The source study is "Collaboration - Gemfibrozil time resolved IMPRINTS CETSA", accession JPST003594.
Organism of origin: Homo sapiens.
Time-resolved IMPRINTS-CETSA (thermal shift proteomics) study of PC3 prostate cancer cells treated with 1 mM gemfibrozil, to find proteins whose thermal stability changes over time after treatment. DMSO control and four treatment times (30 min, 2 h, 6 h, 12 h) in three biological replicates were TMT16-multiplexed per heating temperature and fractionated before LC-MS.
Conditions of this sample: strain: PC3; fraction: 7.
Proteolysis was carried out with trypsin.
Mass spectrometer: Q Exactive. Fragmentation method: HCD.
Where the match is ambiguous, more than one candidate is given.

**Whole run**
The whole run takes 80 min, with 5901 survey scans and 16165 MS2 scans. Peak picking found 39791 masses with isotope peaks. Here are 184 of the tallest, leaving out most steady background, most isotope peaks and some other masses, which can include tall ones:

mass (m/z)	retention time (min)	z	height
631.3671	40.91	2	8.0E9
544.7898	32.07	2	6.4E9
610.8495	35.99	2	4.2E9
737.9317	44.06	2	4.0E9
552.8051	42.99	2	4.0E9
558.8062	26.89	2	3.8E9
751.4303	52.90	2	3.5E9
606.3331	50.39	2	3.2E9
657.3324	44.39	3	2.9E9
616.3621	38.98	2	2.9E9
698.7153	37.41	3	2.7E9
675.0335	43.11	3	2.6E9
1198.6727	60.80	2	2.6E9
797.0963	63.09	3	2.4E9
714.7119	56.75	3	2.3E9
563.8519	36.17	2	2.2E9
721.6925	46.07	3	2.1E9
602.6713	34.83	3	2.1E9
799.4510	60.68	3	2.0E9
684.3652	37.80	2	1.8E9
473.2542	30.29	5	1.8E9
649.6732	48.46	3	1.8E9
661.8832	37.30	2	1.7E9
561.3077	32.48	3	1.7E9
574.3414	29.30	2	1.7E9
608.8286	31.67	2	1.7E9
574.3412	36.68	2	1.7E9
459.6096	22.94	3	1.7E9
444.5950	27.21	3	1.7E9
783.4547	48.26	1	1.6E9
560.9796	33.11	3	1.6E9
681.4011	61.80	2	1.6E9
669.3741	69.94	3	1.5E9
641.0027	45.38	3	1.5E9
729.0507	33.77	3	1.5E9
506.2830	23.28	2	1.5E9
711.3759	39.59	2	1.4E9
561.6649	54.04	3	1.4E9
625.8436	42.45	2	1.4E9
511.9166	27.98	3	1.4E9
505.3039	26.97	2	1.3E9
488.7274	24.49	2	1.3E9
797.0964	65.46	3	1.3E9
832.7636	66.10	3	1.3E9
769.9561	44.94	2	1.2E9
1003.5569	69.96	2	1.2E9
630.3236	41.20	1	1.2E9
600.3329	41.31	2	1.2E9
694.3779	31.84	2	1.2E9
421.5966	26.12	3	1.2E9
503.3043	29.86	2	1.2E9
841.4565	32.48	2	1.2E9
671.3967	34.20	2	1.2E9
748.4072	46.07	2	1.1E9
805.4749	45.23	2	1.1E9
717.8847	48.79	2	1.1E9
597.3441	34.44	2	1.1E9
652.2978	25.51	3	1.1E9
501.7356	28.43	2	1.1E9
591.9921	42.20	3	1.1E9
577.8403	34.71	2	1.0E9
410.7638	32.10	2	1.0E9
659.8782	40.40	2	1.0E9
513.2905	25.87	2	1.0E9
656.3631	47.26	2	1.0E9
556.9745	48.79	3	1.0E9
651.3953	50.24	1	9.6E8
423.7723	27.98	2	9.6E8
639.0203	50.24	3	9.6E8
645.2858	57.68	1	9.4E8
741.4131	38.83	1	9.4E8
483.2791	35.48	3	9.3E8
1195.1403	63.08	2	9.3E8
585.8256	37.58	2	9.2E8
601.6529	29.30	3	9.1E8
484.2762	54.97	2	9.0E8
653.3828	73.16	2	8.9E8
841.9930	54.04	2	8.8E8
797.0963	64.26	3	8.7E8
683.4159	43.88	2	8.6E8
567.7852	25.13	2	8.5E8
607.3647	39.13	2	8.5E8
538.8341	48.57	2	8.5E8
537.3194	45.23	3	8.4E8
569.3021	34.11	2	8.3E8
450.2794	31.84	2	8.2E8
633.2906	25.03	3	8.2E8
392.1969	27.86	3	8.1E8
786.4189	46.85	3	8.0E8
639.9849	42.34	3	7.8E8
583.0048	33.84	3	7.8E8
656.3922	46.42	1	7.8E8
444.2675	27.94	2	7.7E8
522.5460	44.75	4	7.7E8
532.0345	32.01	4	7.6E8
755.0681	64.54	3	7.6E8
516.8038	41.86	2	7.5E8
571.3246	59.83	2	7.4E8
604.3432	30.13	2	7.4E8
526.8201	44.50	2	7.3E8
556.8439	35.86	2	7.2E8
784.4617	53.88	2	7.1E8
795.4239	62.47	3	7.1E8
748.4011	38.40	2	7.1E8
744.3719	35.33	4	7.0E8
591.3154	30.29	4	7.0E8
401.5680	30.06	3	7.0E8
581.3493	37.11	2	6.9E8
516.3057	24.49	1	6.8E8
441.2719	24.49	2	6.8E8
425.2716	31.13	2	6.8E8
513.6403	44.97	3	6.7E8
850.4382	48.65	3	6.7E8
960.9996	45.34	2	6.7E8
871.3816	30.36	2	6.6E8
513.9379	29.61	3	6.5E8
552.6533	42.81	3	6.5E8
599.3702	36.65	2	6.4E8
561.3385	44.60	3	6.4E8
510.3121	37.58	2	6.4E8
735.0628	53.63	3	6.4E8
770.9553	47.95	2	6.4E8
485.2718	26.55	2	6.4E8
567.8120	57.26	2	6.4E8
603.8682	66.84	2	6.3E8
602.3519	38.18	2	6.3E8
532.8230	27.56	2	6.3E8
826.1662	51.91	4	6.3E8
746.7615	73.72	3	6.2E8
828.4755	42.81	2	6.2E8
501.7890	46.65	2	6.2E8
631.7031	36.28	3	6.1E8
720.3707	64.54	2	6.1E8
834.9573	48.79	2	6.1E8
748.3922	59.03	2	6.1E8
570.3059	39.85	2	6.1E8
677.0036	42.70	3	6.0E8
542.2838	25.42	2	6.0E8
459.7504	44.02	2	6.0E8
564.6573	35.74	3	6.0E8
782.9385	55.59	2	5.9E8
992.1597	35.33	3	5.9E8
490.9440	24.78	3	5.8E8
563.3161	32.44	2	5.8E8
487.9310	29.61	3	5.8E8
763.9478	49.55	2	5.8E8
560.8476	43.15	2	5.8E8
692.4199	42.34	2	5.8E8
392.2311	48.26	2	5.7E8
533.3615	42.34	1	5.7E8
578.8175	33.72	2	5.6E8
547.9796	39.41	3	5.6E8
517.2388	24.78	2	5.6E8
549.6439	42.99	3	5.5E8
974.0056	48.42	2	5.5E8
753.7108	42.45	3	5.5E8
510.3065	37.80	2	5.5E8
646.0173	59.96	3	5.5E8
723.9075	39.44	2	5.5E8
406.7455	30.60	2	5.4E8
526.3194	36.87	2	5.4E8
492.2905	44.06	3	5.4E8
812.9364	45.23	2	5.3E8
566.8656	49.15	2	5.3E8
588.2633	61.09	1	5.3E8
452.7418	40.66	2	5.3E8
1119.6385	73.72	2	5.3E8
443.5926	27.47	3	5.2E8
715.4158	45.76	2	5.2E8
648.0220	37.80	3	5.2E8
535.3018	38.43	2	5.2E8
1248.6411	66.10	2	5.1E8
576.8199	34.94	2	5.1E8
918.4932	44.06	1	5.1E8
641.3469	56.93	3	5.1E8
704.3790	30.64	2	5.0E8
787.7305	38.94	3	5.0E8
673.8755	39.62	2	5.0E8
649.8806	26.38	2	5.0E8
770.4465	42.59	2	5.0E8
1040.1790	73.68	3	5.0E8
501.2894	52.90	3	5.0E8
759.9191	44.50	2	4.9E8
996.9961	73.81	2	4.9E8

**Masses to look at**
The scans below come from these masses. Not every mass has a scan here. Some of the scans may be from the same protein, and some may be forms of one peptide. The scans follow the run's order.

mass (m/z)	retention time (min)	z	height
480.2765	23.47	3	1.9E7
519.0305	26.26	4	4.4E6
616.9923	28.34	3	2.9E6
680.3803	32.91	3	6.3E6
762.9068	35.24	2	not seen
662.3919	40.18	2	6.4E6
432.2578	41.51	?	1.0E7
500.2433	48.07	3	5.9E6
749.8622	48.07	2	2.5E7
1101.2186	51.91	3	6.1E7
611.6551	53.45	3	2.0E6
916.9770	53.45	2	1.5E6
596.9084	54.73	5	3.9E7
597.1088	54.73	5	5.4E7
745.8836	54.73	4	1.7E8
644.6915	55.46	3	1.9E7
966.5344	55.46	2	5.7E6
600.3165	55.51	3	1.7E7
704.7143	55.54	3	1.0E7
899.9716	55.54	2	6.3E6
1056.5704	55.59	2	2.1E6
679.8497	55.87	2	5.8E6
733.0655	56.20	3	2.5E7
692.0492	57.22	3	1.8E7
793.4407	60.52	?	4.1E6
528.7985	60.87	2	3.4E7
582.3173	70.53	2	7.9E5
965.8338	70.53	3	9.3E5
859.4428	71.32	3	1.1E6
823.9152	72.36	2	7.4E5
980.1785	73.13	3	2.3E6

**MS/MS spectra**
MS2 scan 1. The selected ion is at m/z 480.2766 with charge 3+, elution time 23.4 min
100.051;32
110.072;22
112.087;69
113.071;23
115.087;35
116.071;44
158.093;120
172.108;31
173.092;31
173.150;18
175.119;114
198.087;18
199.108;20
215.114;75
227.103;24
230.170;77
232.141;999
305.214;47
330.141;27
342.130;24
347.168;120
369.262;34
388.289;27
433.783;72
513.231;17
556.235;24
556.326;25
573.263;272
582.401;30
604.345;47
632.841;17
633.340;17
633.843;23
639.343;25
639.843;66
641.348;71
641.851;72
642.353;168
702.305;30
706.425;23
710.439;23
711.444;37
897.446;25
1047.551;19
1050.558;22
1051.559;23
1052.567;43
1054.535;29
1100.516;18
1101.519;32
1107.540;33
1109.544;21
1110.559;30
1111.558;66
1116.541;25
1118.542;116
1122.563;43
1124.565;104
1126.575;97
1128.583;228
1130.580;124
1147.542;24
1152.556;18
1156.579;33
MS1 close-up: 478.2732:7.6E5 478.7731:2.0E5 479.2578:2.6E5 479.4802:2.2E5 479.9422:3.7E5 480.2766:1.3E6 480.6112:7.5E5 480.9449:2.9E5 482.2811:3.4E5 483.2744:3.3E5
Peak labels: 112.087 = imm. R-NH3 | 158.093 = y1-NH3 | 175.119 = y1 | 199.108 = int. EP-CO | 215.114 = y2-NH3 | 227.103 = int. EP | 232.141 = y2 | 305.214 = tag ion | 330.141 = y3-NH3 | 342.130 = int. PED | 347.168 = y3 | 369.262 = b1++ | 433.783 = b2++ | 556.235 = y5-NH3 | 573.263 = y5 | 604.345 = b5++ | 702.305 = y6
Leading candidate: [+304.2071]-K[+304.2071]EPEDGR
Probability: 0.98
Alternatives: none in contention

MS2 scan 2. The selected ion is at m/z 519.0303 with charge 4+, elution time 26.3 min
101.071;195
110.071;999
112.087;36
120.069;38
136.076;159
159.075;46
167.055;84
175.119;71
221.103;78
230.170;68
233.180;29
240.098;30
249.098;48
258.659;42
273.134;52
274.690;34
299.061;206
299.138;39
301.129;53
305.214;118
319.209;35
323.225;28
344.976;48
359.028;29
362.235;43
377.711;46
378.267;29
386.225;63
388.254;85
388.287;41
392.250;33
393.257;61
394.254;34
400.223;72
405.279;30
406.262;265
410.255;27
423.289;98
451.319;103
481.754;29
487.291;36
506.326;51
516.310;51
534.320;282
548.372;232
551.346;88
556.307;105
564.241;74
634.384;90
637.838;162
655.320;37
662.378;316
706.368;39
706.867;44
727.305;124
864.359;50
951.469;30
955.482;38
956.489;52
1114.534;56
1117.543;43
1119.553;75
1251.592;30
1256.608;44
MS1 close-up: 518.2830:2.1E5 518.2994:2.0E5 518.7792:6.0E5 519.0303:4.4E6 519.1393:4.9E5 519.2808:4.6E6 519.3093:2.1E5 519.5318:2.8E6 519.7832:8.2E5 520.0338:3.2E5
Peak labels: 101.071 = imm. Q | 110.071 = imm. H | 112.087 = imm. R-NH3 | 136.076 = imm. Y | 273.134 = int. HY-CO | 274.690 = y2++ | 301.129 = int. HY | 305.214 = tag ion | 378.267 = a1 | 400.223 = b4++ | 406.262 = b1 | 410.255 = y4++ | 451.319 = y1 | 481.754 = b5++ | 506.326 = a2 | 516.310 = b2-H2O | 534.320 = b2 | 548.372 = y2 | 556.307 = y6++ | 564.241 = int. YERD | 634.384 = a3 | 637.838 = y7++ | 662.378 = b3 | 706.368 = y8++ | 706.867 = y8++ M+1
Leading candidate: [+304.2071]-TQQHYYERDPK[+304.2071]
Probability: 0.99
Alternatives: none in contention

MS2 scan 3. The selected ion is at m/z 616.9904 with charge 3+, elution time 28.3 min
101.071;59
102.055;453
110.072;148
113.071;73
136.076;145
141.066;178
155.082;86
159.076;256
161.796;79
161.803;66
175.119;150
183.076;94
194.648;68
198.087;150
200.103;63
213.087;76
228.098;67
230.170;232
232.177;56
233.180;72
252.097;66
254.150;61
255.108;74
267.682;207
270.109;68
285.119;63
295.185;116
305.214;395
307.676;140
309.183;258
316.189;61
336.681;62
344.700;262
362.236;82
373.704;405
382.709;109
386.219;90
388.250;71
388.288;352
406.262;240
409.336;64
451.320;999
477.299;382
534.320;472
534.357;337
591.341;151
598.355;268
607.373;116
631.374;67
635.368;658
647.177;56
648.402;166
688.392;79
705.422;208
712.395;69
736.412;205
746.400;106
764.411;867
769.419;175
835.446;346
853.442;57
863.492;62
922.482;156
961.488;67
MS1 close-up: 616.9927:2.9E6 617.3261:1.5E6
Peak labels: 102.055 = imm. E | 141.066 = int. GT-H2O | 159.076 = int. GT | 305.214 = tag ion | 406.262 = b1 | 451.320 = y1 | 477.299 = b2 | 534.320 = b3 | 534.357 = y2-CH4SO | 598.355 = y2 | 607.373 = a4 | 635.368 = b4 | 648.402 = y3-CH4SO | 705.422 = y4-CH4SO | 712.395 = y3 | 736.412 = a5 | 746.400 = b5-H2O | 764.411 = b5 | 769.419 = y4 | 835.446 = b6 | 853.442 = y5-NH3 | 863.492 = y6-CH4SO | 922.482 = b7 | 961.488 = b8-H2O
Leading candidate: [+304.2071]-TAGTEASGTGNM[+15.9949]K[+304.2071]
Probability: 0.99
Alternatives: none in contention

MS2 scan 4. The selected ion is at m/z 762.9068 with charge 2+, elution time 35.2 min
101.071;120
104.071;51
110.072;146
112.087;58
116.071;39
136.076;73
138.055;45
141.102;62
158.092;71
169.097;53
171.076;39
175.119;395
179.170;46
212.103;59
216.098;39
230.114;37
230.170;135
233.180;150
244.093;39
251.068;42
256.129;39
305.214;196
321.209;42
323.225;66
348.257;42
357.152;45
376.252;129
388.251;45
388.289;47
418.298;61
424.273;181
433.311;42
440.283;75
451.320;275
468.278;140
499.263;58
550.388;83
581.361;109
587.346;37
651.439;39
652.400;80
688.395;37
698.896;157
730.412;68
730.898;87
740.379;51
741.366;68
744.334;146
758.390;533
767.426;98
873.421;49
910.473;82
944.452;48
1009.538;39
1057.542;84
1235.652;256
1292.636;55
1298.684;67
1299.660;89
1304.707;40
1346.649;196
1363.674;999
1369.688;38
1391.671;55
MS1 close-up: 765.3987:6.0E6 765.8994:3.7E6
Peak labels: 101.071 = imm. Q | 112.087 = imm. R-NH3 | 136.076 = imm. Y | 158.092 = y1-NH3 | 175.119 = y1 | 305.214 = tag ion | 357.152 = int. QNN | 440.283 = a1 | 468.278 = b1 | 499.263 = y4-NH3 | 581.361 = b2 | 652.400 = b3 | 741.366 = y6-NH3 | 758.390 = y6 | 767.426 = b4 | 873.421 = y7 | 944.452 = y8 | 1057.542 = y9
Leading candidate: [+304.2071]-YLADQNNQVR
Probability: 0.99
Alternatives: none in contention

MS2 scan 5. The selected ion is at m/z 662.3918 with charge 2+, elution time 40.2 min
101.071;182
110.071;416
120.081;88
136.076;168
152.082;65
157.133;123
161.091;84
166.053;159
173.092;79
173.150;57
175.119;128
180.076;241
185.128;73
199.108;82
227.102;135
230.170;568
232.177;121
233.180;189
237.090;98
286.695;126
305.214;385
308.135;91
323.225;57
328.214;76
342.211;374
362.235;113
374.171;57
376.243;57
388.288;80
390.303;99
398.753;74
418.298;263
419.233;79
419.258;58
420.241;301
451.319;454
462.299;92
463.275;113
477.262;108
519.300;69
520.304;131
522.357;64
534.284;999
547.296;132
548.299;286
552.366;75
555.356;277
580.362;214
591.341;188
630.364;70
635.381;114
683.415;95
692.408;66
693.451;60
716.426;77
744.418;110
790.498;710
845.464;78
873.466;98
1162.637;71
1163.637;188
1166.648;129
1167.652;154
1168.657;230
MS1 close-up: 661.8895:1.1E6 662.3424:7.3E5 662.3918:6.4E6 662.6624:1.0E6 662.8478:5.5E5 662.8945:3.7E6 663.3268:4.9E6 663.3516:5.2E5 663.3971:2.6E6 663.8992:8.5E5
Peak labels: 305.214 = tag ion | 362.235 = b1 | 419.258 = b2 | 451.319 = y1 | 534.284 = b3 | 580.362 = y2 | 693.451 = y3 | 716.426 = a5 | 744.418 = b5 | 790.498 = y4 | 845.464 = a6 | 873.466 = b6
Leading candidate: [+304.2071]-GGDPLEK[+304.2071]
Probability: 0.98
Alternatives: none in contention

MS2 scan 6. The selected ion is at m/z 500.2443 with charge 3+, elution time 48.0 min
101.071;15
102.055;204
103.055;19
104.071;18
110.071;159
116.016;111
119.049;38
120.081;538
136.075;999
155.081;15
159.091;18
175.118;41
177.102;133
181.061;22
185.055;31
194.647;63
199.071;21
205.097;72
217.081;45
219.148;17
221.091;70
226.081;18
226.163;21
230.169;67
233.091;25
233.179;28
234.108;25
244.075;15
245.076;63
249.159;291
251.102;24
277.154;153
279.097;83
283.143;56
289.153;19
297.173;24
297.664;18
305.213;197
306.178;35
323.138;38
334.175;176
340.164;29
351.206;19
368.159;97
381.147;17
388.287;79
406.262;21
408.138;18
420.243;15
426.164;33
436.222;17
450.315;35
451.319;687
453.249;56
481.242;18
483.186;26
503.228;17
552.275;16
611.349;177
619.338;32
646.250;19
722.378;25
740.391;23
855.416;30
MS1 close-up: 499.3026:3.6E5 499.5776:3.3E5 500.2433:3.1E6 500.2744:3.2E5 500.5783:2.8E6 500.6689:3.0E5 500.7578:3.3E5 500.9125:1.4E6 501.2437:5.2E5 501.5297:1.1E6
Peak labels: 102.055 = imm. E | 120.081 = imm. F | 136.075 = imm. Y | 177.102 = int. GF-CO | 205.097 = int. GF | 217.081 = int. DE-CO | 221.091 = int. YG | 226.163 = y1++ | 245.076 = int. DE | 249.159 = a2 | 251.102 = int. YD-CO | 277.154 = b2 | 279.097 = int. YD | 297.664 = y2-NH3++ | 305.213 = tag ion | 306.178 = y2++ | 334.175 = b3 | 368.159 = int. YGF | 408.138 = int. YDE | 426.164 = int. FYD | 451.319 = y1 | 453.249 = a4 | 481.242 = b4 | 483.186 = int. GFYD | 611.349 = y2 | 722.378 = y3-H2O | 740.391 = y3 | 855.416 = y4
Leading candidate: IYGFYDEC[+57.0215]K[+304.2071]
Probability: 0.99
Alternatives: none in contention

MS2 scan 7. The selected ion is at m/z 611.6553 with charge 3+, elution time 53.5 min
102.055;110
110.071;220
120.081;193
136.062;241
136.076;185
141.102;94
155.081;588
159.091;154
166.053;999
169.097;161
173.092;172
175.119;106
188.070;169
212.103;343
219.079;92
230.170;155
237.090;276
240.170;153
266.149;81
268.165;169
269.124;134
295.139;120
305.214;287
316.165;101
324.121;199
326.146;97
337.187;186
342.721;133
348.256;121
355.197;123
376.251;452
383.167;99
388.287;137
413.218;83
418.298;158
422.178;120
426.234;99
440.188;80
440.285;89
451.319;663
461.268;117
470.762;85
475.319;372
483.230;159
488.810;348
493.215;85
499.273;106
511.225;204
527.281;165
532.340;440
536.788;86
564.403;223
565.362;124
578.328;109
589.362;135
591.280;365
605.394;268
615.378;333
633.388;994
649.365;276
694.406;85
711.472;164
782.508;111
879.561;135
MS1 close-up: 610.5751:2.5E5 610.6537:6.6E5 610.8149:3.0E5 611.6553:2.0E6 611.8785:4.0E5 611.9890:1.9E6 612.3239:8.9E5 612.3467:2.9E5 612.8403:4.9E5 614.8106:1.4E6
Peak labels: 102.055 = y1-CH4SO | 166.053 = y1 | 173.092 = y2-CH4SO | 212.103 = int. PGG | 219.079 = y2-H2O | 237.090 = y2 | 268.165 = int. AVP | 269.124 = int. PGGG | 305.214 = tag ion | 324.121 = y3 | 326.146 = int. PGGGG | 348.256 = a1 | 355.197 = int. VGTP | 376.251 = b1 | 383.167 = int. PGGGGG | 426.234 = int. PGISA | 475.319 = b2 | 527.281 = y6-CH4SO | 532.340 = b3 | 591.280 = y6 | 605.394 = a4 | 615.378 = b4-H2O | 633.388 = b4
Leading candidate: [+304.2071]-AVGTPGGGGGGAVPGISAM[+15.9949]
Probability: 0.90
Alternatives: none in contention

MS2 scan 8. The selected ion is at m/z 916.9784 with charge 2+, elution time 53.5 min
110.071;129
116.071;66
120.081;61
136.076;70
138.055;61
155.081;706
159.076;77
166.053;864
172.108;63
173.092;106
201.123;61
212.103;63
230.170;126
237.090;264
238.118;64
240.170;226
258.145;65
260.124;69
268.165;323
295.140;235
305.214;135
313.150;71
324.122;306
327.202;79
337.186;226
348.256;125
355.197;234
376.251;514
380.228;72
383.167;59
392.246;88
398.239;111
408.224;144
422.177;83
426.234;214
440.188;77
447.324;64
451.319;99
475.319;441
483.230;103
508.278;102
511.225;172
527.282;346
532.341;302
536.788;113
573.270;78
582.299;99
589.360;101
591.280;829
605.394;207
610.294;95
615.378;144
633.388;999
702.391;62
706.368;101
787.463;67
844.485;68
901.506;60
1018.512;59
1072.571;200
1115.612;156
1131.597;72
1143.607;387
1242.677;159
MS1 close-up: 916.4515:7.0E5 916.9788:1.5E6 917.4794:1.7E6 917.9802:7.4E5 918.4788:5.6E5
The same neutral mass as scan 7, at another charge and at about the same time. Recurring here: scan 7's b1, b2, b3, b4, y1, y2, y3 and y6.
Peak labels: 155.081 = int. PG | 159.076 = int. GT | 166.053 = y1 | 173.092 = y2-CH4SO | 201.123 = int. IS | 212.103 = int. PGG | 237.090 = y2 | 258.145 = int. VGT | 260.124 = y3-CH4SO | 268.165 = int. AVP | 305.214 = tag ion | 313.150 = int. GTPG | 324.122 = y3 | 348.256 = a1 | 355.197 = int. VGTP | 376.251 = b1 | 383.167 = int. PGGGGG | 426.234 = int. PGISA | 447.324 = a2 | 475.319 = b2 | 527.282 = y6-CH4SO | 532.341 = b3 | 573.270 = y6-H2O | 591.280 = y6 | 605.394 = a4 | 615.378 = b4-H2O | 633.388 = b4 | 787.463 = b6 | 844.485 = b7 | 901.506 = b8 | 1072.571 = b11 | 1115.612 = a12 | 1143.607 = b12 | 1242.677 = b13
Leading candidate: [+304.2071]-AVGTPGGGGGGAVPGISAM[+15.9949]
Probability: 0.99
Alternatives: none in contention

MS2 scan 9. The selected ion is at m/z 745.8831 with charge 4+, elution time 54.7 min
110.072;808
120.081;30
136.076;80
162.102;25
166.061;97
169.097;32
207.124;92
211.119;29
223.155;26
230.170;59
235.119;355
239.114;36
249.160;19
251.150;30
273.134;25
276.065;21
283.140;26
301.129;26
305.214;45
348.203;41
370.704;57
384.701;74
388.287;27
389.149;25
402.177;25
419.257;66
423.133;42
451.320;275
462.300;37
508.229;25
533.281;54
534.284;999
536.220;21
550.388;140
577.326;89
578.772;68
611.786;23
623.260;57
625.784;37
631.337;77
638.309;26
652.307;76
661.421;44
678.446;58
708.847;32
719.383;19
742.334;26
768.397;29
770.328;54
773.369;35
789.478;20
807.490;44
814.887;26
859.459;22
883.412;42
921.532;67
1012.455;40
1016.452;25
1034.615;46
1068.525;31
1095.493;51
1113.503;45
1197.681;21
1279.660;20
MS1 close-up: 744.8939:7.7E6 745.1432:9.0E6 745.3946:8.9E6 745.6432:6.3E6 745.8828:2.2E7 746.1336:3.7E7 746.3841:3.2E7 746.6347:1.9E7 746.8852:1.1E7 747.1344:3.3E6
Peak labels: 110.072 = imm. H | 120.081 = imm. F | 136.076 = imm. Y | 207.124 = int. PH-CO | 211.119 = int. TH-CO | 223.155 = int. HL-CO | 235.119 = int. PH | 239.114 = int. TH | 251.150 = int. HL | 273.134 = int. HY-CO | 276.065 = int. C[+57.0215]D | 301.129 = int. HY | 305.214 = tag ion | 348.203 = int. PHL | 384.701 = b4++ | 389.149 = int. LC[+57.0215]D | 402.177 = int. THY | 419.257 = b1 | 423.133 = int. C[+57.0215]DF | 451.320 = y1 | 534.284 = b2 | 536.220 = int. LC[+57.0215]DF | 550.388 = y2 | 578.772 = b7++ | 623.260 = int. PHLC[+57.0215]D | 631.337 = b3 | 652.307 = b8++ | 661.421 = y3-NH3 | 678.446 = y3 | 708.847 = b9++ | 768.397 = b4 | 770.328 = int. PHLC[+57.0215]DF | 773.369 = b10++ | 789.478 = y4-H2O | 807.490 = y4 | 814.887 = b11-H2O++ | 883.412 = b12-H2O++ | 921.532 = y5 | 1034.615 = y6 | 1197.681 = y7
Leading candidate: [+304.2071]-NDPHLC[+57.0215]DFIETHYLNEQVK[+304.2071]
Probability: 0.99
Alternatives: none in contention

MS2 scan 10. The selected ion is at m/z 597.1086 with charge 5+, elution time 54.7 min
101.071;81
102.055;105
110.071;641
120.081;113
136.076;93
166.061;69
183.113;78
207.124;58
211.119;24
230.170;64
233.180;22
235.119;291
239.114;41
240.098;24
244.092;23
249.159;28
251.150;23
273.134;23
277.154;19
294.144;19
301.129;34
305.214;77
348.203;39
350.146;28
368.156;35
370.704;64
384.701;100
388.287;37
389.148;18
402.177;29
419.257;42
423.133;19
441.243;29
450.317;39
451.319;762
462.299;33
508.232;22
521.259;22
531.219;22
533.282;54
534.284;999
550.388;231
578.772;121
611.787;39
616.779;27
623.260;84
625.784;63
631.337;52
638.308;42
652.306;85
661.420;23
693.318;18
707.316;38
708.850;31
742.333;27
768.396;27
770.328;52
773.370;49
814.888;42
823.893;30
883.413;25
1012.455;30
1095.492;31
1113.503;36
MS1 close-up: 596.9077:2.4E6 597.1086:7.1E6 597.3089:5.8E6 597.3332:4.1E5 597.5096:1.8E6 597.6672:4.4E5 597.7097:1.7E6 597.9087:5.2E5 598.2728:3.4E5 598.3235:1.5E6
Peak labels: 101.071 = imm. Q | 102.055 = imm. E | 110.071 = imm. H | 120.081 = imm. F | 136.076 = imm. Y | 207.124 = int. PH-CO | 211.119 = int. TH-CO | 235.119 = int. PH | 239.114 = int. TH | 244.092 = int. NE | 249.159 = int. YL-CO | 251.150 = int. HL | 273.134 = int. HY-CO | 277.154 = int. YL | 301.129 = int. HY | 305.214 = tag ion | 348.203 = int. PHL | 350.146 = int. DPH | 368.156 = int. ETH | 384.701 = b4++ | 389.148 = int. LC[+57.0215]D | 402.177 = int. THY | 419.257 = b1 | 423.133 = int. C[+57.0215]DF | 441.243 = b5++ | 451.319 = y1 | 508.232 = int. PHLC[+57.0215] | 521.259 = b6++ | 531.219 = int. ETHY | 534.284 = b2 | 550.388 = y2 | 578.772 = b7++ | 623.260 = int. PHLC[+57.0215]D | 631.337 = b3 | 652.306 = b8++ | 661.420 = y3-NH3 | 708.850 = b9++ | 768.396 = b4 | 770.328 = int. PHLC[+57.0215]DF | 773.370 = b10++ | 814.888 = b11-H2O++ | 823.893 = b11++ | 883.413 = b12-H2O++
Leading candidate: [+304.2071]-NDPHLC[+57.0215]DFIETHYLNEQVK[+304.2071] at M+1
Probability: 0.98
Alternatives: none in contention

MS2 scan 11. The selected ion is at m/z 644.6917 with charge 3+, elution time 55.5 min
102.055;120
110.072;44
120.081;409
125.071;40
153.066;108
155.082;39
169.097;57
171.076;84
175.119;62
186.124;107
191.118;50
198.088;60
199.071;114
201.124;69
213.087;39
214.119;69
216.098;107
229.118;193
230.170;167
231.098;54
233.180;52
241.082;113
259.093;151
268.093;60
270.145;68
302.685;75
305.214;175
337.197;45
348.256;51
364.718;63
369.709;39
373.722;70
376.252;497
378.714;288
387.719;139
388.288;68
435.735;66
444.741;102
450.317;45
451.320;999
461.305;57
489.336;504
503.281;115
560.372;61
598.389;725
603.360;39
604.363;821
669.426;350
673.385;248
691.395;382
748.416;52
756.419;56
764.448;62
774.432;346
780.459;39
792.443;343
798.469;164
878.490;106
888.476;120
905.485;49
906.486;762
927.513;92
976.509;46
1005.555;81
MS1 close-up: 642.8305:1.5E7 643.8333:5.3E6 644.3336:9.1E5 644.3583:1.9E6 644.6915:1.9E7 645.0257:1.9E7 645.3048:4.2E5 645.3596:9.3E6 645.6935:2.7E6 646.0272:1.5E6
Peak labels: 102.055 = imm. E | 120.081 = imm. F | 186.124 = int. NV-CO | 198.088 = int. TN-H2O | 201.124 = int. LD-CO | 214.119 = int. NV | 216.098 = int. TN | 229.118 = int. LD | 231.098 = int. EE-CO | 241.082 = int. EE-H2O | 259.093 = int. EE | 305.214 = tag ion | 348.256 = a1 | 376.252 = b1 | 451.320 = y1 | 489.336 = b2 | 598.389 = y2 | 604.363 = b3 | 669.426 = y3 | 673.385 = b4-H2O | 691.395 = b4 | 764.448 = a5 | 774.432 = b5-H2O | 780.459 = y4-H2O | 792.443 = b5 | 798.469 = y4 | 878.490 = a6 | 888.476 = b6-H2O | 906.486 = b6 | 927.513 = y5 | 1005.555 = b7
Leading candidate: [+304.2071]-ALDSTNVEEAFK[+304.2071]
Probability: 0.99
Alternatives: none in contention

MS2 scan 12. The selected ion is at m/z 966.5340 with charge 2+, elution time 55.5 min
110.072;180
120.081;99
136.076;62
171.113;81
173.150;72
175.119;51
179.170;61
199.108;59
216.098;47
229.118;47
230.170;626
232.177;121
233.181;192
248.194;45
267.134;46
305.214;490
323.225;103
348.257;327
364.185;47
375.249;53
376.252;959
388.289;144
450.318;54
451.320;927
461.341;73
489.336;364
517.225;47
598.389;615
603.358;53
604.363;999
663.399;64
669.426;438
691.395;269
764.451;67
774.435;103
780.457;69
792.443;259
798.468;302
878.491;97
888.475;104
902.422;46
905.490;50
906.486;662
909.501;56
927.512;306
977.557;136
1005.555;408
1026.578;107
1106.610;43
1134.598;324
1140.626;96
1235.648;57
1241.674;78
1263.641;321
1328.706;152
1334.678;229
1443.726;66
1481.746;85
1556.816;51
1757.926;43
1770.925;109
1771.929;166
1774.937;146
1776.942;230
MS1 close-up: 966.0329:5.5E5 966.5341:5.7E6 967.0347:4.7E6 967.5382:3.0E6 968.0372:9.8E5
The same neutral mass as scan 11, in a different charge state and at about the same time. Shared peaks include that scan's b5, b6, b7, y1, y2, y3, y4 and y5.
Peak labels: 120.081 = imm. F | 216.098 = int. TN | 229.118 = int. LD | 305.214 = tag ion | 348.257 = a1 | 376.252 = b1 | 451.320 = y1 | 461.341 = a2 | 489.336 = b2 | 598.389 = y2 | 604.363 = b3 | 663.399 = a4 | 669.426 = y3 | 691.395 = b4 | 764.451 = a5 | 774.435 = b5-H2O | 780.457 = y4-H2O | 792.443 = b5 | 798.468 = y4 | 878.491 = a6 | 888.475 = b6-H2O | 906.486 = b6 | 909.501 = y5-H2O | 927.512 = y5 | 977.557 = a7 | 1005.555 = b7 | 1026.578 = y6 | 1106.610 = a8 | 1134.598 = b8 | 1140.626 = y7 | 1235.648 = a9 | 1241.674 = y8 | 1263.641 = b9 | 1328.706 = y9 | 1334.678 = b10 | 1443.726 = y10 | 1481.746 = b11 | 1556.816 = y11
Leading candidate: [+304.2071]-ALDSTNVEEAFK[+304.2071]
Probability: 0.99
Alternatives: none in contention

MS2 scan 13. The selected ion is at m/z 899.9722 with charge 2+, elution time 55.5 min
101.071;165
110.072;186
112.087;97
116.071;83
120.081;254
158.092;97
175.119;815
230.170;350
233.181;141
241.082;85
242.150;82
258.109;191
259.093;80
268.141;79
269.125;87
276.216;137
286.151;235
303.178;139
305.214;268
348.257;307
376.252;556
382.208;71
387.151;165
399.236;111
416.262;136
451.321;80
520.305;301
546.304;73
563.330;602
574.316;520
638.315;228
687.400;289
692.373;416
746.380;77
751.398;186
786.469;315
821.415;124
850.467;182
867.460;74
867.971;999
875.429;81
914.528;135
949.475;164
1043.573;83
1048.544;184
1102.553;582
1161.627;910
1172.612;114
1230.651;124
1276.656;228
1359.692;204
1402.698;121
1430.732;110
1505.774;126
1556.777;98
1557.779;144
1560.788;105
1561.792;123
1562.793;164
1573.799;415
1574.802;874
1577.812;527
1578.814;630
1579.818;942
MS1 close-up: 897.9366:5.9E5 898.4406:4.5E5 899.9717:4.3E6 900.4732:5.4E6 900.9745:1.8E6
Peak labels: 101.071 = imm. Q | 112.087 = imm. R-NH3 | 120.081 = imm. F | 158.092 = y1-NH3 | 175.119 = y1 | 286.151 = y2-NH3 | 303.178 = y2 | 305.214 = tag ion | 348.257 = a1 | 376.252 = b1 | 387.151 = int. QEE | 399.236 = y3-NH3 | 416.262 = y3 | 546.304 = y4-NH3 | 563.330 = y4 | 574.316 = b3-CH4SO | 638.315 = b3 | 687.400 = b4-CH4SO | 692.373 = y5 | 751.398 = b4 | 786.469 = b5-CH4SO | 821.415 = y6 | 850.467 = b5 | 867.971 = precursor-CH4SO++ | 914.528 = b6-CH4SO | 949.475 = y7 | 1043.573 = b7-CH4SO | 1048.544 = y8 | 1161.627 = y9 | 1172.612 = b8-CH4SO | 1276.656 = y10 | 1359.692 = y11-CH4SO
Leading candidate: [+304.2071]-AM[+15.9949]DLVQEEFLQR
Probability: 0.99
Alternatives: none in contention

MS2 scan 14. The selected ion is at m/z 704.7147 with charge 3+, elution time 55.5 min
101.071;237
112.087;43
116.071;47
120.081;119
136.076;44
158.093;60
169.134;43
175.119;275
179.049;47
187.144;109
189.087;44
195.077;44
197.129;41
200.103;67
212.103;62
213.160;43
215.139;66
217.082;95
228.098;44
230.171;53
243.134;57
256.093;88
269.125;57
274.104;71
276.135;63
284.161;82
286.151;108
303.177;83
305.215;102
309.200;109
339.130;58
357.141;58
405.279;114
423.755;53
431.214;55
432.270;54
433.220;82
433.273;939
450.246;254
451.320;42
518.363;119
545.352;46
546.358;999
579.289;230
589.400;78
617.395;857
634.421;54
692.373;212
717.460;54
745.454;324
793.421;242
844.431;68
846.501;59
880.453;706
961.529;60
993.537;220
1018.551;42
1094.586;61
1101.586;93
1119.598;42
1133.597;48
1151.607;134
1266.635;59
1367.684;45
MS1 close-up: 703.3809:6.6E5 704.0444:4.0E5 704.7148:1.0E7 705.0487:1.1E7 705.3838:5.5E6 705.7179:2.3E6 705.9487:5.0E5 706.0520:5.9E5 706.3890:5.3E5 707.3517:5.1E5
Peak labels: 101.071 = imm. Q | 112.087 = imm. R-NH3 | 120.081 = imm. F | 158.093 = y1-NH3 | 175.119 = y1 | 187.144 = int. TL-CO | 189.087 = int. ST | 197.129 = int. TL-H2O | 200.103 = int. AQ | 215.139 = int. TL | 217.082 = int. TD | 243.134 = int. LE | 256.093 = int. TDG-H2O | 274.104 = int. TDG | 276.135 = int. FQ | 286.151 = y2-NH3 | 303.177 = y2 | 305.215 = tag ion | 405.279 = a1 | 431.214 = int. STLE | 433.220 = y3-NH3 | 433.273 = b1 | 450.246 = y3 | 518.363 = a2 | 546.358 = b2 | 579.289 = y4 | 589.400 = a3 | 617.395 = b3 | 692.373 = y5 | 717.460 = a4 | 745.454 = b4 | 793.421 = y6 | 846.501 = b5 | 880.453 = y7 | 961.529 = b6 | 993.537 = y8 | 1018.551 = b7 | 1094.586 = y9 | 1101.586 = b8-H2O | 1119.598 = b8 | 1133.597 = y10-H2O | 1151.607 = y10 | 1266.635 = y11 | 1367.684 = y12
Leading candidate: [+304.2071]-QLAQTDGTLSTLEFQR
Probability: 0.99
Alternatives: none in contention

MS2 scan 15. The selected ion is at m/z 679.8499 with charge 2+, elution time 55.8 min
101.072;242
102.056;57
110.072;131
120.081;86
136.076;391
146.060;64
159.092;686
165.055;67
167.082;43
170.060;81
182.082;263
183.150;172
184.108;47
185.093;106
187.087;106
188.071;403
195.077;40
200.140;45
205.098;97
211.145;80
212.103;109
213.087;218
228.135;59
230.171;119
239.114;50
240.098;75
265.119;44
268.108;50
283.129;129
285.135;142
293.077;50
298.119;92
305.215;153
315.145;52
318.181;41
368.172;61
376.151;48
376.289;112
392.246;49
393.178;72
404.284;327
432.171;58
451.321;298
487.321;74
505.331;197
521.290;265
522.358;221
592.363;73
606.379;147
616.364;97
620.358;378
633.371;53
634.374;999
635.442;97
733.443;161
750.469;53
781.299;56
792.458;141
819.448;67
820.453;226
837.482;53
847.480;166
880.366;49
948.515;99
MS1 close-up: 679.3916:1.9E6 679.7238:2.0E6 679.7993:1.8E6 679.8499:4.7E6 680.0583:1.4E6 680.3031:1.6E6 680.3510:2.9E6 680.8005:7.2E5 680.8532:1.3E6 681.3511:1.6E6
Peak labels: 101.072 = imm. Q | 102.056 = imm. E | 136.076 = imm. Y | 159.092 = imm. W | 182.082 = y1 | 265.119 = y2-H2O | 283.129 = y2 | 305.215 = tag ion | 315.145 = int. WQ | 376.289 = a1 | 393.178 = y3-H2O | 404.284 = b1 | 487.321 = b2-H2O | 505.331 = b2 | 606.379 = a3 | 616.364 = b3-H2O | 634.374 = b3 | 792.458 = a4 | 820.453 = b4 | 948.515 = b5
Leading candidate: [+304.2071]-VTEWQQTY
Probability: 0.99
Alternatives: none in contention

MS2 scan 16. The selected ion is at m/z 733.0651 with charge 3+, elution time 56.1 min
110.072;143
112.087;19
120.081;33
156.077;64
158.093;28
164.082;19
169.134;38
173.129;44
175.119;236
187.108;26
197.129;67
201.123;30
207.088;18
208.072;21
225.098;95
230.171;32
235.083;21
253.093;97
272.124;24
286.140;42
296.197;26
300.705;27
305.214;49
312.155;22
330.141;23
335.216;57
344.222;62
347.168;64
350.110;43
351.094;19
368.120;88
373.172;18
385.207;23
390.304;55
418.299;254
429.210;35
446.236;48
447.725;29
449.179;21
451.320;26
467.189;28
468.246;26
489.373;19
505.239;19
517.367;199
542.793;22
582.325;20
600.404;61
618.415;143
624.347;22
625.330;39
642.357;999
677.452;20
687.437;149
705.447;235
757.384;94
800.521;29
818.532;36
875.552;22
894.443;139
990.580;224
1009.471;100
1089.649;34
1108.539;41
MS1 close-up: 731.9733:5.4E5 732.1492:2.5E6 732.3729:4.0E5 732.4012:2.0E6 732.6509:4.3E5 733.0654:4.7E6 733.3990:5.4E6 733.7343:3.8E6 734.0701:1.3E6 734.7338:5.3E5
Peak labels: 110.072 = imm. H | 112.087 = imm. R-NH3 | 158.093 = y1-NH3 | 169.134 = int. PV-CO | 173.129 = int. VT-CO | 175.119 = y1 | 197.129 = int. PV | 201.123 = int. VT | 225.098 = int. N[+0.9840]H-CO | 253.093 = int. N[+0.9840]H | 272.124 = int. GDV | 286.140 = int. IGD | 296.197 = int. PVV | 305.214 = tag ion | 312.155 = int. DPV | 330.141 = y3-NH3 | 347.168 = y3 | 368.120 = int. N[+0.9840]HD | 373.172 = int. SIGD | 385.207 = int. IGDV | 390.304 = a1 | 418.299 = b1 | 429.210 = y4-NH3 | 446.236 = y4 | 447.725 = y8++ | 467.189 = int. VN[+0.9840]HD | 468.246 = int. PVVGD | 489.373 = a2 | 505.239 = y9++ | 517.367 = b2 | 600.404 = b3-H2O | 618.415 = b3 | 624.347 = y6-H2O | 625.330 = y6-NH3 | 642.357 = y6 | 677.452 = a4 | 687.437 = b4-H2O | 705.447 = b4 | 757.384 = y7 | 800.521 = b5-H2O | 818.532 = b5 | 875.552 = b6 | 894.443 = y8 | 990.580 = b7 | 1009.471 = y9 | 1089.649 = b8 | 1108.539 = y10
Leading candidate: [+304.2071]-LVTSIGDVVN[+0.9840]HDPVVGDR
Probability: 0.99
Alternatives: none in contention

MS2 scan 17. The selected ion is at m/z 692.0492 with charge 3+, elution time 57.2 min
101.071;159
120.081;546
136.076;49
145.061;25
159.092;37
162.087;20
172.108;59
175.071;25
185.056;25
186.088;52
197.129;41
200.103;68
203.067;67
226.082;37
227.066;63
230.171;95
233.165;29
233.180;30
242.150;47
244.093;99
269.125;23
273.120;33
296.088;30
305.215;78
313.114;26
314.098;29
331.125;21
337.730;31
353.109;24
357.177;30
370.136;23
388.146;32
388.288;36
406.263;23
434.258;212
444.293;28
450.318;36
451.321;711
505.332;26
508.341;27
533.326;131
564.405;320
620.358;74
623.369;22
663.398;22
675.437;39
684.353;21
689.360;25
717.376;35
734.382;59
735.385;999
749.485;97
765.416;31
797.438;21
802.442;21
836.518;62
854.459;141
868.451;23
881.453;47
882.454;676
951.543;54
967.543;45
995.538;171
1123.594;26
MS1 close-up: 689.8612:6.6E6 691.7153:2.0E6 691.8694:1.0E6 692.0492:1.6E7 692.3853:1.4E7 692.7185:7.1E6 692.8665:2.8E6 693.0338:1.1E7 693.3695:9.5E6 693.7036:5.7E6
Peak labels: 101.071 = imm. Q | 120.081 = imm. F | 145.061 = int. SG | 175.071 = int. SD-CO | 185.056 = int. SD-H2O | 186.088 = int. GQ | 203.067 = int. SD | 242.150 = int. IQ | 244.093 = int. QD | 273.120 = int. SGQ | 305.215 = tag ion | 313.114 = int. QDS-H2O | 331.125 = int. QDS | 357.177 = int. IQD | 388.146 = int. QDSG | 406.263 = a1 | 434.258 = b1 | 451.321 = y1 | 505.332 = a2 | 533.326 = b2 | 564.405 = y2 | 620.358 = b3 | 675.437 = y3-NH3 | 717.376 = b4-H2O | 735.385 = b4 | 749.485 = y4 | 836.518 = y5 | 854.459 = a5 | 882.454 = b5 | 951.543 = y6 | 967.543 = a6 | 995.538 = b6 | 1123.594 = b7
Leading candidate: [+304.2071]-EVSDFIQDSGQIK[+304.2071]
Probability: 0.99
Alternatives: none in contention

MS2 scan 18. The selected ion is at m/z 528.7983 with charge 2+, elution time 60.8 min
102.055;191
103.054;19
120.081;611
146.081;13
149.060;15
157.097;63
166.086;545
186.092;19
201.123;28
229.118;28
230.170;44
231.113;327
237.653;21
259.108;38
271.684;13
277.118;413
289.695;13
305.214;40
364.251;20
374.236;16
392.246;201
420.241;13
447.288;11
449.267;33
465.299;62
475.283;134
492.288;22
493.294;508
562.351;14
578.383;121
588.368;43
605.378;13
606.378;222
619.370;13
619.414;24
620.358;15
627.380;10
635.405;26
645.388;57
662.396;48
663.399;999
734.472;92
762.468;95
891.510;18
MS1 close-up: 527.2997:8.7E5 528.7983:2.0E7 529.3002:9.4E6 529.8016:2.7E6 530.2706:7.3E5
Peak labels: 102.055 = imm. E | 120.081 = imm. F | 157.097 = int. GV | 166.086 = y1 | 201.123 = int. VE-CO | 229.118 = int. VE | 277.118 = y2-H2O | 305.214 = tag ion | 364.251 = a1 | 392.246 = b1 | 465.299 = a2 | 475.283 = b2-H2O | 493.294 = b2 | 578.383 = a3 | 588.368 = b3-H2O | 606.378 = b3 | 635.405 = a4 | 645.388 = b4-H2O | 663.399 = b4 | 734.472 = a5 | 762.468 = b5 | 891.510 = b6
Leading candidate: [+304.2071]-STIGVEF
Probability: 0.99
Alternatives: none in contention

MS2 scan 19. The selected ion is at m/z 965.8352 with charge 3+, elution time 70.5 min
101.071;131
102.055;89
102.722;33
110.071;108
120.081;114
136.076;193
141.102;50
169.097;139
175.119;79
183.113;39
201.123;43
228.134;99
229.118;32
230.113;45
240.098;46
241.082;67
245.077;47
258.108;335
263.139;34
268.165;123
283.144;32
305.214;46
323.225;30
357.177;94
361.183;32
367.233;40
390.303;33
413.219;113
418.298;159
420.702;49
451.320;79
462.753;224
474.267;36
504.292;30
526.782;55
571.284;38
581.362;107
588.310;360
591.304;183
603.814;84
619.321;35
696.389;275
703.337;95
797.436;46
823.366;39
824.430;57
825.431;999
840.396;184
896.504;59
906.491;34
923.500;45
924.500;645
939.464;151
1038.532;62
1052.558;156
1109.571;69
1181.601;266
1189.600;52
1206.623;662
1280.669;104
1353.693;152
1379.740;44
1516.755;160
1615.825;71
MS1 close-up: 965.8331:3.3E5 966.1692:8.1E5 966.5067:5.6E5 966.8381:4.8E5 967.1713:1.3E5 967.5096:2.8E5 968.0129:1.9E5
Peak labels: 101.071 = imm. Q | 102.055 = imm. E | 110.071 = imm. H | 120.081 = imm. F | 136.076 = imm. Y | 141.102 = int. PA-CO | 169.097 = int. PA | 175.119 = y1 | 201.123 = int. EV-CO | 228.134 = int. VQ | 229.118 = int. EV | 230.113 = int. QE-CO | 240.098 = int. QE-H2O | 245.077 = int. DE | 258.108 = int. QE | 263.139 = int. VY | 268.165 = int. PAV | 305.214 = tag ion | 357.177 = int. EVQ | 361.183 = y3 | 367.233 = int. PAVV | 390.303 = a1 | 418.298 = b1 | 420.702 = y7++ | 474.267 = y4 | 504.292 = int. PAVVH | 571.284 = y5-NH3 | 581.362 = b2 | 588.310 = y5 | 603.814 = y11++ | 619.321 = int. PAVVHD | 696.389 = b3 | 703.337 = y6 | 797.436 = a4 | 823.366 = y7-NH3 | 825.431 = b4 | 840.396 = y7 | 896.504 = a5 | 906.491 = b5-H2O | 924.500 = b5 | 939.464 = y8 | 1038.532 = y9 | 1052.558 = b6 | 1109.571 = y10 | 1181.601 = b7 | 1189.600 = y11-NH3 | 1206.623 = y11 | 1280.669 = b8 | 1353.693 = y12 | 1379.740 = b9 | 1516.755 = y13 | 1615.825 = y14
Leading candidate: [+304.2071]-LYDEVQEVVYFPAVVHDNLGER
Probability: 0.99
Alternatives: none in contention

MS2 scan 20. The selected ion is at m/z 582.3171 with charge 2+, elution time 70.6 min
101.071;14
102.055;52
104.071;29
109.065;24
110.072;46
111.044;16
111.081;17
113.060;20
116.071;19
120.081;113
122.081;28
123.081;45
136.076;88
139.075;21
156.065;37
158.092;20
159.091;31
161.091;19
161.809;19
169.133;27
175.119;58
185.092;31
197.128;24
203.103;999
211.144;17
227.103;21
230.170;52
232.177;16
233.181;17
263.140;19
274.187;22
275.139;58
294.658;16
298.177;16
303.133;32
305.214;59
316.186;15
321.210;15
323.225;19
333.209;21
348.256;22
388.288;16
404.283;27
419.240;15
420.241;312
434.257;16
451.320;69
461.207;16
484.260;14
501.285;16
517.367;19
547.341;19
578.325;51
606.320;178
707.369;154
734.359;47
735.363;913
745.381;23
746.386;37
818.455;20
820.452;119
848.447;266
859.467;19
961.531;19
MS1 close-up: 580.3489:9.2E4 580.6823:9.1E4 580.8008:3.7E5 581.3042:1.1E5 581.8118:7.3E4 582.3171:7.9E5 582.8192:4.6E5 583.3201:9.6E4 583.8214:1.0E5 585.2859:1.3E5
Peak labels: 102.055 = imm. E | 159.091 = imm. W | 185.092 = y2-H2O | 203.103 = y2 | 211.144 = int. LP | 298.177 = y3-H2O | 305.214 = tag ion | 316.186 = y3 | 420.241 = b1 | 578.325 = a2 | 606.320 = b2 | 707.369 = a3 | 735.363 = b3 | 820.452 = a4 | 848.447 = b4 | 961.531 = b5
Leading candidate: [+304.2071]-DWELLPS
Probability: 0.85
Alternatives: other [0.15]

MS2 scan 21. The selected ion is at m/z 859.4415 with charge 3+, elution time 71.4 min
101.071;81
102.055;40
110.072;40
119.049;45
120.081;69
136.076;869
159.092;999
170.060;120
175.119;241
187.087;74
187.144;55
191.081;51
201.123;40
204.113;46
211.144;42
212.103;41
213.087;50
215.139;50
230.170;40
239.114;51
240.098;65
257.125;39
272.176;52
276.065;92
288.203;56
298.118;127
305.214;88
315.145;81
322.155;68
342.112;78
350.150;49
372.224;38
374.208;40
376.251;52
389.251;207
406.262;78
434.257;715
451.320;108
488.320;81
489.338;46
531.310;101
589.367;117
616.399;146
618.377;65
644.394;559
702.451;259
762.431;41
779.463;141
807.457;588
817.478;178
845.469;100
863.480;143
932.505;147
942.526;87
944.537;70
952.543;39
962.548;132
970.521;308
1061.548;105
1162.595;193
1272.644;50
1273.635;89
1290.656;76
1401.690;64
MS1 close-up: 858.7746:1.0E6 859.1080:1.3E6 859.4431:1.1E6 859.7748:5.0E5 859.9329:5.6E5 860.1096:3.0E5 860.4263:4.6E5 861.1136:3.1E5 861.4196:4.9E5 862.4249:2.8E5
Peak labels: 101.071 = imm. Q | 102.055 = imm. E | 136.076 = imm. Y | 159.092 = imm. W | 175.119 = y1 | 187.144 = int. LT-CO | 201.123 = int. TV | 211.144 = int. PL | 215.139 = int. LT | 257.125 = int. QQ | 288.203 = y2 | 305.214 = tag ion | 315.145 = int. WQ | 322.155 = int. YW-CO | 350.150 = int. YW | 372.224 = y3-NH3 | 374.208 = int. PLY | 389.251 = y3 | 406.262 = a1 | 434.257 = b1 | 488.320 = y4 | 531.310 = b2 | 589.367 = y5 | 616.399 = a3 | 644.394 = b3 | 702.451 = y6 | 779.463 = a4 | 807.457 = b4 | 817.478 = y7 | 932.505 = y8 | 942.526 = a5 | 970.521 = b5 | 1061.548 = y9 | 1162.595 = y10 | 1272.644 = y11-H2O | 1273.635 = y11-NH3 | 1290.656 = y11 | 1401.690 = y12-NH3
Leading candidate: [+304.2071]-EPLYYWQQTEDDLTVTIR at M+2
Probability: 0.99
Alternatives: none in contention

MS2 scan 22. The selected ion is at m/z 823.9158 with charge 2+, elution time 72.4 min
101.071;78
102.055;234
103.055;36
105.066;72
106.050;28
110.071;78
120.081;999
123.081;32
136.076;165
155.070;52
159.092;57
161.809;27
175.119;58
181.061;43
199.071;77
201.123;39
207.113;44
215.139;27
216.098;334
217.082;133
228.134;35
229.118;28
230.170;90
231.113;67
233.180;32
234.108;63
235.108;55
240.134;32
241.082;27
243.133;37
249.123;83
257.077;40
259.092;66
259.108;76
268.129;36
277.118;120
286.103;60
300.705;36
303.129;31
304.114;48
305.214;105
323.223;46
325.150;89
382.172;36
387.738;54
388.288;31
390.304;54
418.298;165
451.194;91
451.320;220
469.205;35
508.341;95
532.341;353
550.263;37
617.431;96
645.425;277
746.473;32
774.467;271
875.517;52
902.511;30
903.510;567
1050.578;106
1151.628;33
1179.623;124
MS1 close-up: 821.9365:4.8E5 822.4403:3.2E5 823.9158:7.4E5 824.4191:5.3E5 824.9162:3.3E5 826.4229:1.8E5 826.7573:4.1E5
Peak labels: 101.071 = imm. Q | 102.055 = imm. E | 106.050 = y1 | 120.081 = imm. F | 207.113 = int. FS-CO | 215.139 = int. IE-CO | 216.098 = y2-H2O | 217.082 = y2-NH3 | 228.134 = int. NI | 234.108 = y2 | 235.108 = int. FS | 241.082 = int. EE-H2O | 243.133 = int. IE | 249.123 = int. EF-CO | 259.092 = int. EE | 259.108 = int. EF-H2O | 277.118 = int. EF | 303.129 = y3-H2O | 304.114 = y3-NH3 | 305.214 = tag ion | 390.304 = a1 | 418.298 = b1 | 532.341 = b2 | 617.431 = a3 | 645.425 = b3 | 746.473 = a4 | 774.467 = b4 | 875.517 = a5 | 903.510 = b5 | 1050.578 = b6 | 1151.628 = a7 | 1179.623 = b7
Leading candidate: [+304.2071]-LNIEEFEFSQS
Probability: 0.99
Alternatives: none in contention

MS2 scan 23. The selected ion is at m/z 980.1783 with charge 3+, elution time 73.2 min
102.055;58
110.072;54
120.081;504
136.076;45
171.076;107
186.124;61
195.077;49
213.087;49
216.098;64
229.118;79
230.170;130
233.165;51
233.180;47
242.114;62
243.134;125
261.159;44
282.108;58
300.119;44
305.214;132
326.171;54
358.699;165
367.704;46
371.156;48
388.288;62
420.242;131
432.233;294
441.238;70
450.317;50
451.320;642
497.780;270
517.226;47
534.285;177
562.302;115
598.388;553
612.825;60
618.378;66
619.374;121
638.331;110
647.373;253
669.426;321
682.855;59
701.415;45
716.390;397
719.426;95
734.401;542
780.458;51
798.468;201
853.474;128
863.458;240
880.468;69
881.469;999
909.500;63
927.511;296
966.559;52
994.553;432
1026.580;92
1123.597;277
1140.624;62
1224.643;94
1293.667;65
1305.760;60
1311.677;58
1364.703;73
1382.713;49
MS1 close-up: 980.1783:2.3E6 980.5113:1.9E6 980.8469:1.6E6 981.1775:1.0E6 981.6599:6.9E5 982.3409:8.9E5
Relative to scan 12, this peptide measures about 1006.46 Da heavier. Shared peaks include scan 12's y1, y2, y3, y4, y5, y6 and y7. Shifted by that mass: that scan's b1 to 1382.713 (b10 here).
Peak labels: 102.055 = imm. E | 120.081 = imm. F | 216.098 = int. TN | 229.118 = int. LD | 233.165 = int. FI-CO | 243.134 = int. IE | 261.159 = int. FI | 305.214 = tag ion | 420.242 = b1 | 451.320 = y1 | 534.285 = b2 | 562.302 = y7-NH3++ | 598.388 = y2 | 612.825 = y8-NH3++ | 619.374 = a3 | 647.373 = b3 | 669.426 = y3 | 716.390 = b4-H2O | 734.401 = b4 | 780.458 = y4-H2O | 798.468 = y4 | 853.474 = a5 | 863.458 = b5-H2O | 881.469 = b5 | 909.500 = y5-H2O | 927.511 = y5 | 966.559 = a6 | 994.553 = b6 | 1026.580 = y6 | 1123.597 = b7 | 1140.624 = y7 | 1224.643 = b8 | 1293.667 = b9-H2O | 1311.677 = b9 | 1364.703 = b10-H2O | 1382.713 = b10
Leading candidate: [+304.2071]-N[+0.9840]NLSFIETSALDSTNVEEAFK[+304.2071]
Probability: 0.95
Alternatives: none in contention

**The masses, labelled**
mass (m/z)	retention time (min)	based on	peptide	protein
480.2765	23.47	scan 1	[+304.2071]-K[+304.2071]EPEDGR	BLMH
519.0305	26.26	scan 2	[+304.2071]-TQQHYYERDPK[+304.2071]	PYGB
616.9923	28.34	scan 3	[+304.2071]-TAGTEASGTGNM[+15.9949]K[+304.2071]	PYGB (or a close relative)
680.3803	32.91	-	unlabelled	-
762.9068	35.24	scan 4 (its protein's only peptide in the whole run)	[+304.2071]-YLADQNNQVR	PPP4R1 (rests on one peptide)
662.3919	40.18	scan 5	[+304.2071]-GGDPLEK[+304.2071]	SCAF11
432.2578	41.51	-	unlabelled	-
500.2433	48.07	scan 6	IYGFYDEC[+57.0215]K[+304.2071]	PPP1CB (or a close relative)
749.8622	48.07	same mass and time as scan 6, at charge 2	IYGFYDEC[+57.0215]K[+304.2071]	PPP1CB (or a close relative)
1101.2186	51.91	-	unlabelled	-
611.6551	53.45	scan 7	[+304.2071]-AVGTPGGGGGGAVPGISAM[+15.9949]	PRRC2A
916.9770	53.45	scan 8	[+304.2071]-AVGTPGGGGGGAVPGISAM[+15.9949]	PRRC2A
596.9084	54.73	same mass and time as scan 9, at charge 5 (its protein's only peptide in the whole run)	[+304.2071]-NDPHLC[+57.0215]DFIETHYLNEQVK[+304.2071]	FTH1 (rests on one peptide)
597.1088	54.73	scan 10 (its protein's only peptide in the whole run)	[+304.2071]-NDPHLC[+57.0215]DFIETHYLNEQVK[+304.2071] at M+1	FTH1 (rests on one peptide)
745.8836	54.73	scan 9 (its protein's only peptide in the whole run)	[+304.2071]-NDPHLC[+57.0215]DFIETHYLNEQVK[+304.2071]	FTH1 (rests on one peptide)
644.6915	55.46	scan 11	[+304.2071]-ALDSTNVEEAFK[+304.2071]	RAB11B
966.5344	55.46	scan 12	[+304.2071]-ALDSTNVEEAFK[+304.2071]	RAB11B
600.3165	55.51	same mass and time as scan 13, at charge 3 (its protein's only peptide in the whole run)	[+304.2071]-AM[+15.9949]DLVQEEFLQR	MYG1 (rests on one peptide)
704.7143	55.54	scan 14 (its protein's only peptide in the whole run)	[+304.2071]-QLAQTDGTLSTLEFQR	CHMP4A (rests on one peptide)
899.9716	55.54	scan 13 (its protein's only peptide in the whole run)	[+304.2071]-AM[+15.9949]DLVQEEFLQR	MYG1 (rests on one peptide)
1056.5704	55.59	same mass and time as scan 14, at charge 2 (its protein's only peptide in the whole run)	[+304.2071]-QLAQTDGTLSTLEFQR	CHMP4A (rests on one peptide)
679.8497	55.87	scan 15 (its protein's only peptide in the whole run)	[+304.2071]-VTEWQQTY	JUP (rests on one peptide)
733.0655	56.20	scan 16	[+304.2071]-LVTSIGDVVN[+0.9840]HDPVVGDR	PYGB
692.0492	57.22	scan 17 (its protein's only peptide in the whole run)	[+304.2071]-EVSDFIQDSGQIK[+304.2071]	SPAG7 (rests on one peptide)
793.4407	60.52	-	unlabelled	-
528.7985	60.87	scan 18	[+304.2071]-STIGVEF	RAB11B (or a close relative)
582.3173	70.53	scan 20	[+304.2071]-DWELLPS	PRRC2A
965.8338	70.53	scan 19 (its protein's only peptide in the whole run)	[+304.2071]-LYDEVQEVVYFPAVVHDNLGER	SCRN3 (rests on one peptide)
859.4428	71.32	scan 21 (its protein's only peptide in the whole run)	[+304.2071]-EPLYYWQQTEDDLTVTIR at M+2	NUDCD1 (rests on one peptide)
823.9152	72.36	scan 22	[+304.2071]-LNIEEFEFSQS	BLMH
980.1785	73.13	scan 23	[+304.2071]-N[+0.9840]NLSFIETSALDSTNVEEAFK[+304.2071]	RAB11B

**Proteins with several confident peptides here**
- Scans 1 and 22: 2 peptides of Bleomycin hydrolase (BLMH, Q13867). These scans cover residues 90-100 and 125-131 of its 455 residues.
- Scans 2, 3 and 16: 3 peptides of Glycogen phosphorylase, brain form (PYGB, P11216). These scans cover residues 71-81, 623-640 and 669-681 of its 843 residues. 1 of the peptides could also come from a close relative.
- Scans 7, 8 and 20: 2 peptides of Protein PRRC2A (PRRC2A, P48634). These scans cover residues 1350-1368 and 1798-1804 of its 2157 residues.
- Scans 11, 12, 18 and 23: 3 peptides of Ras-related protein Rab-11B (RAB11B, Q15907). These scans cover residues 42-48 and 146-166 of its 218 residues. 1 of the peptides could also come from a close relative.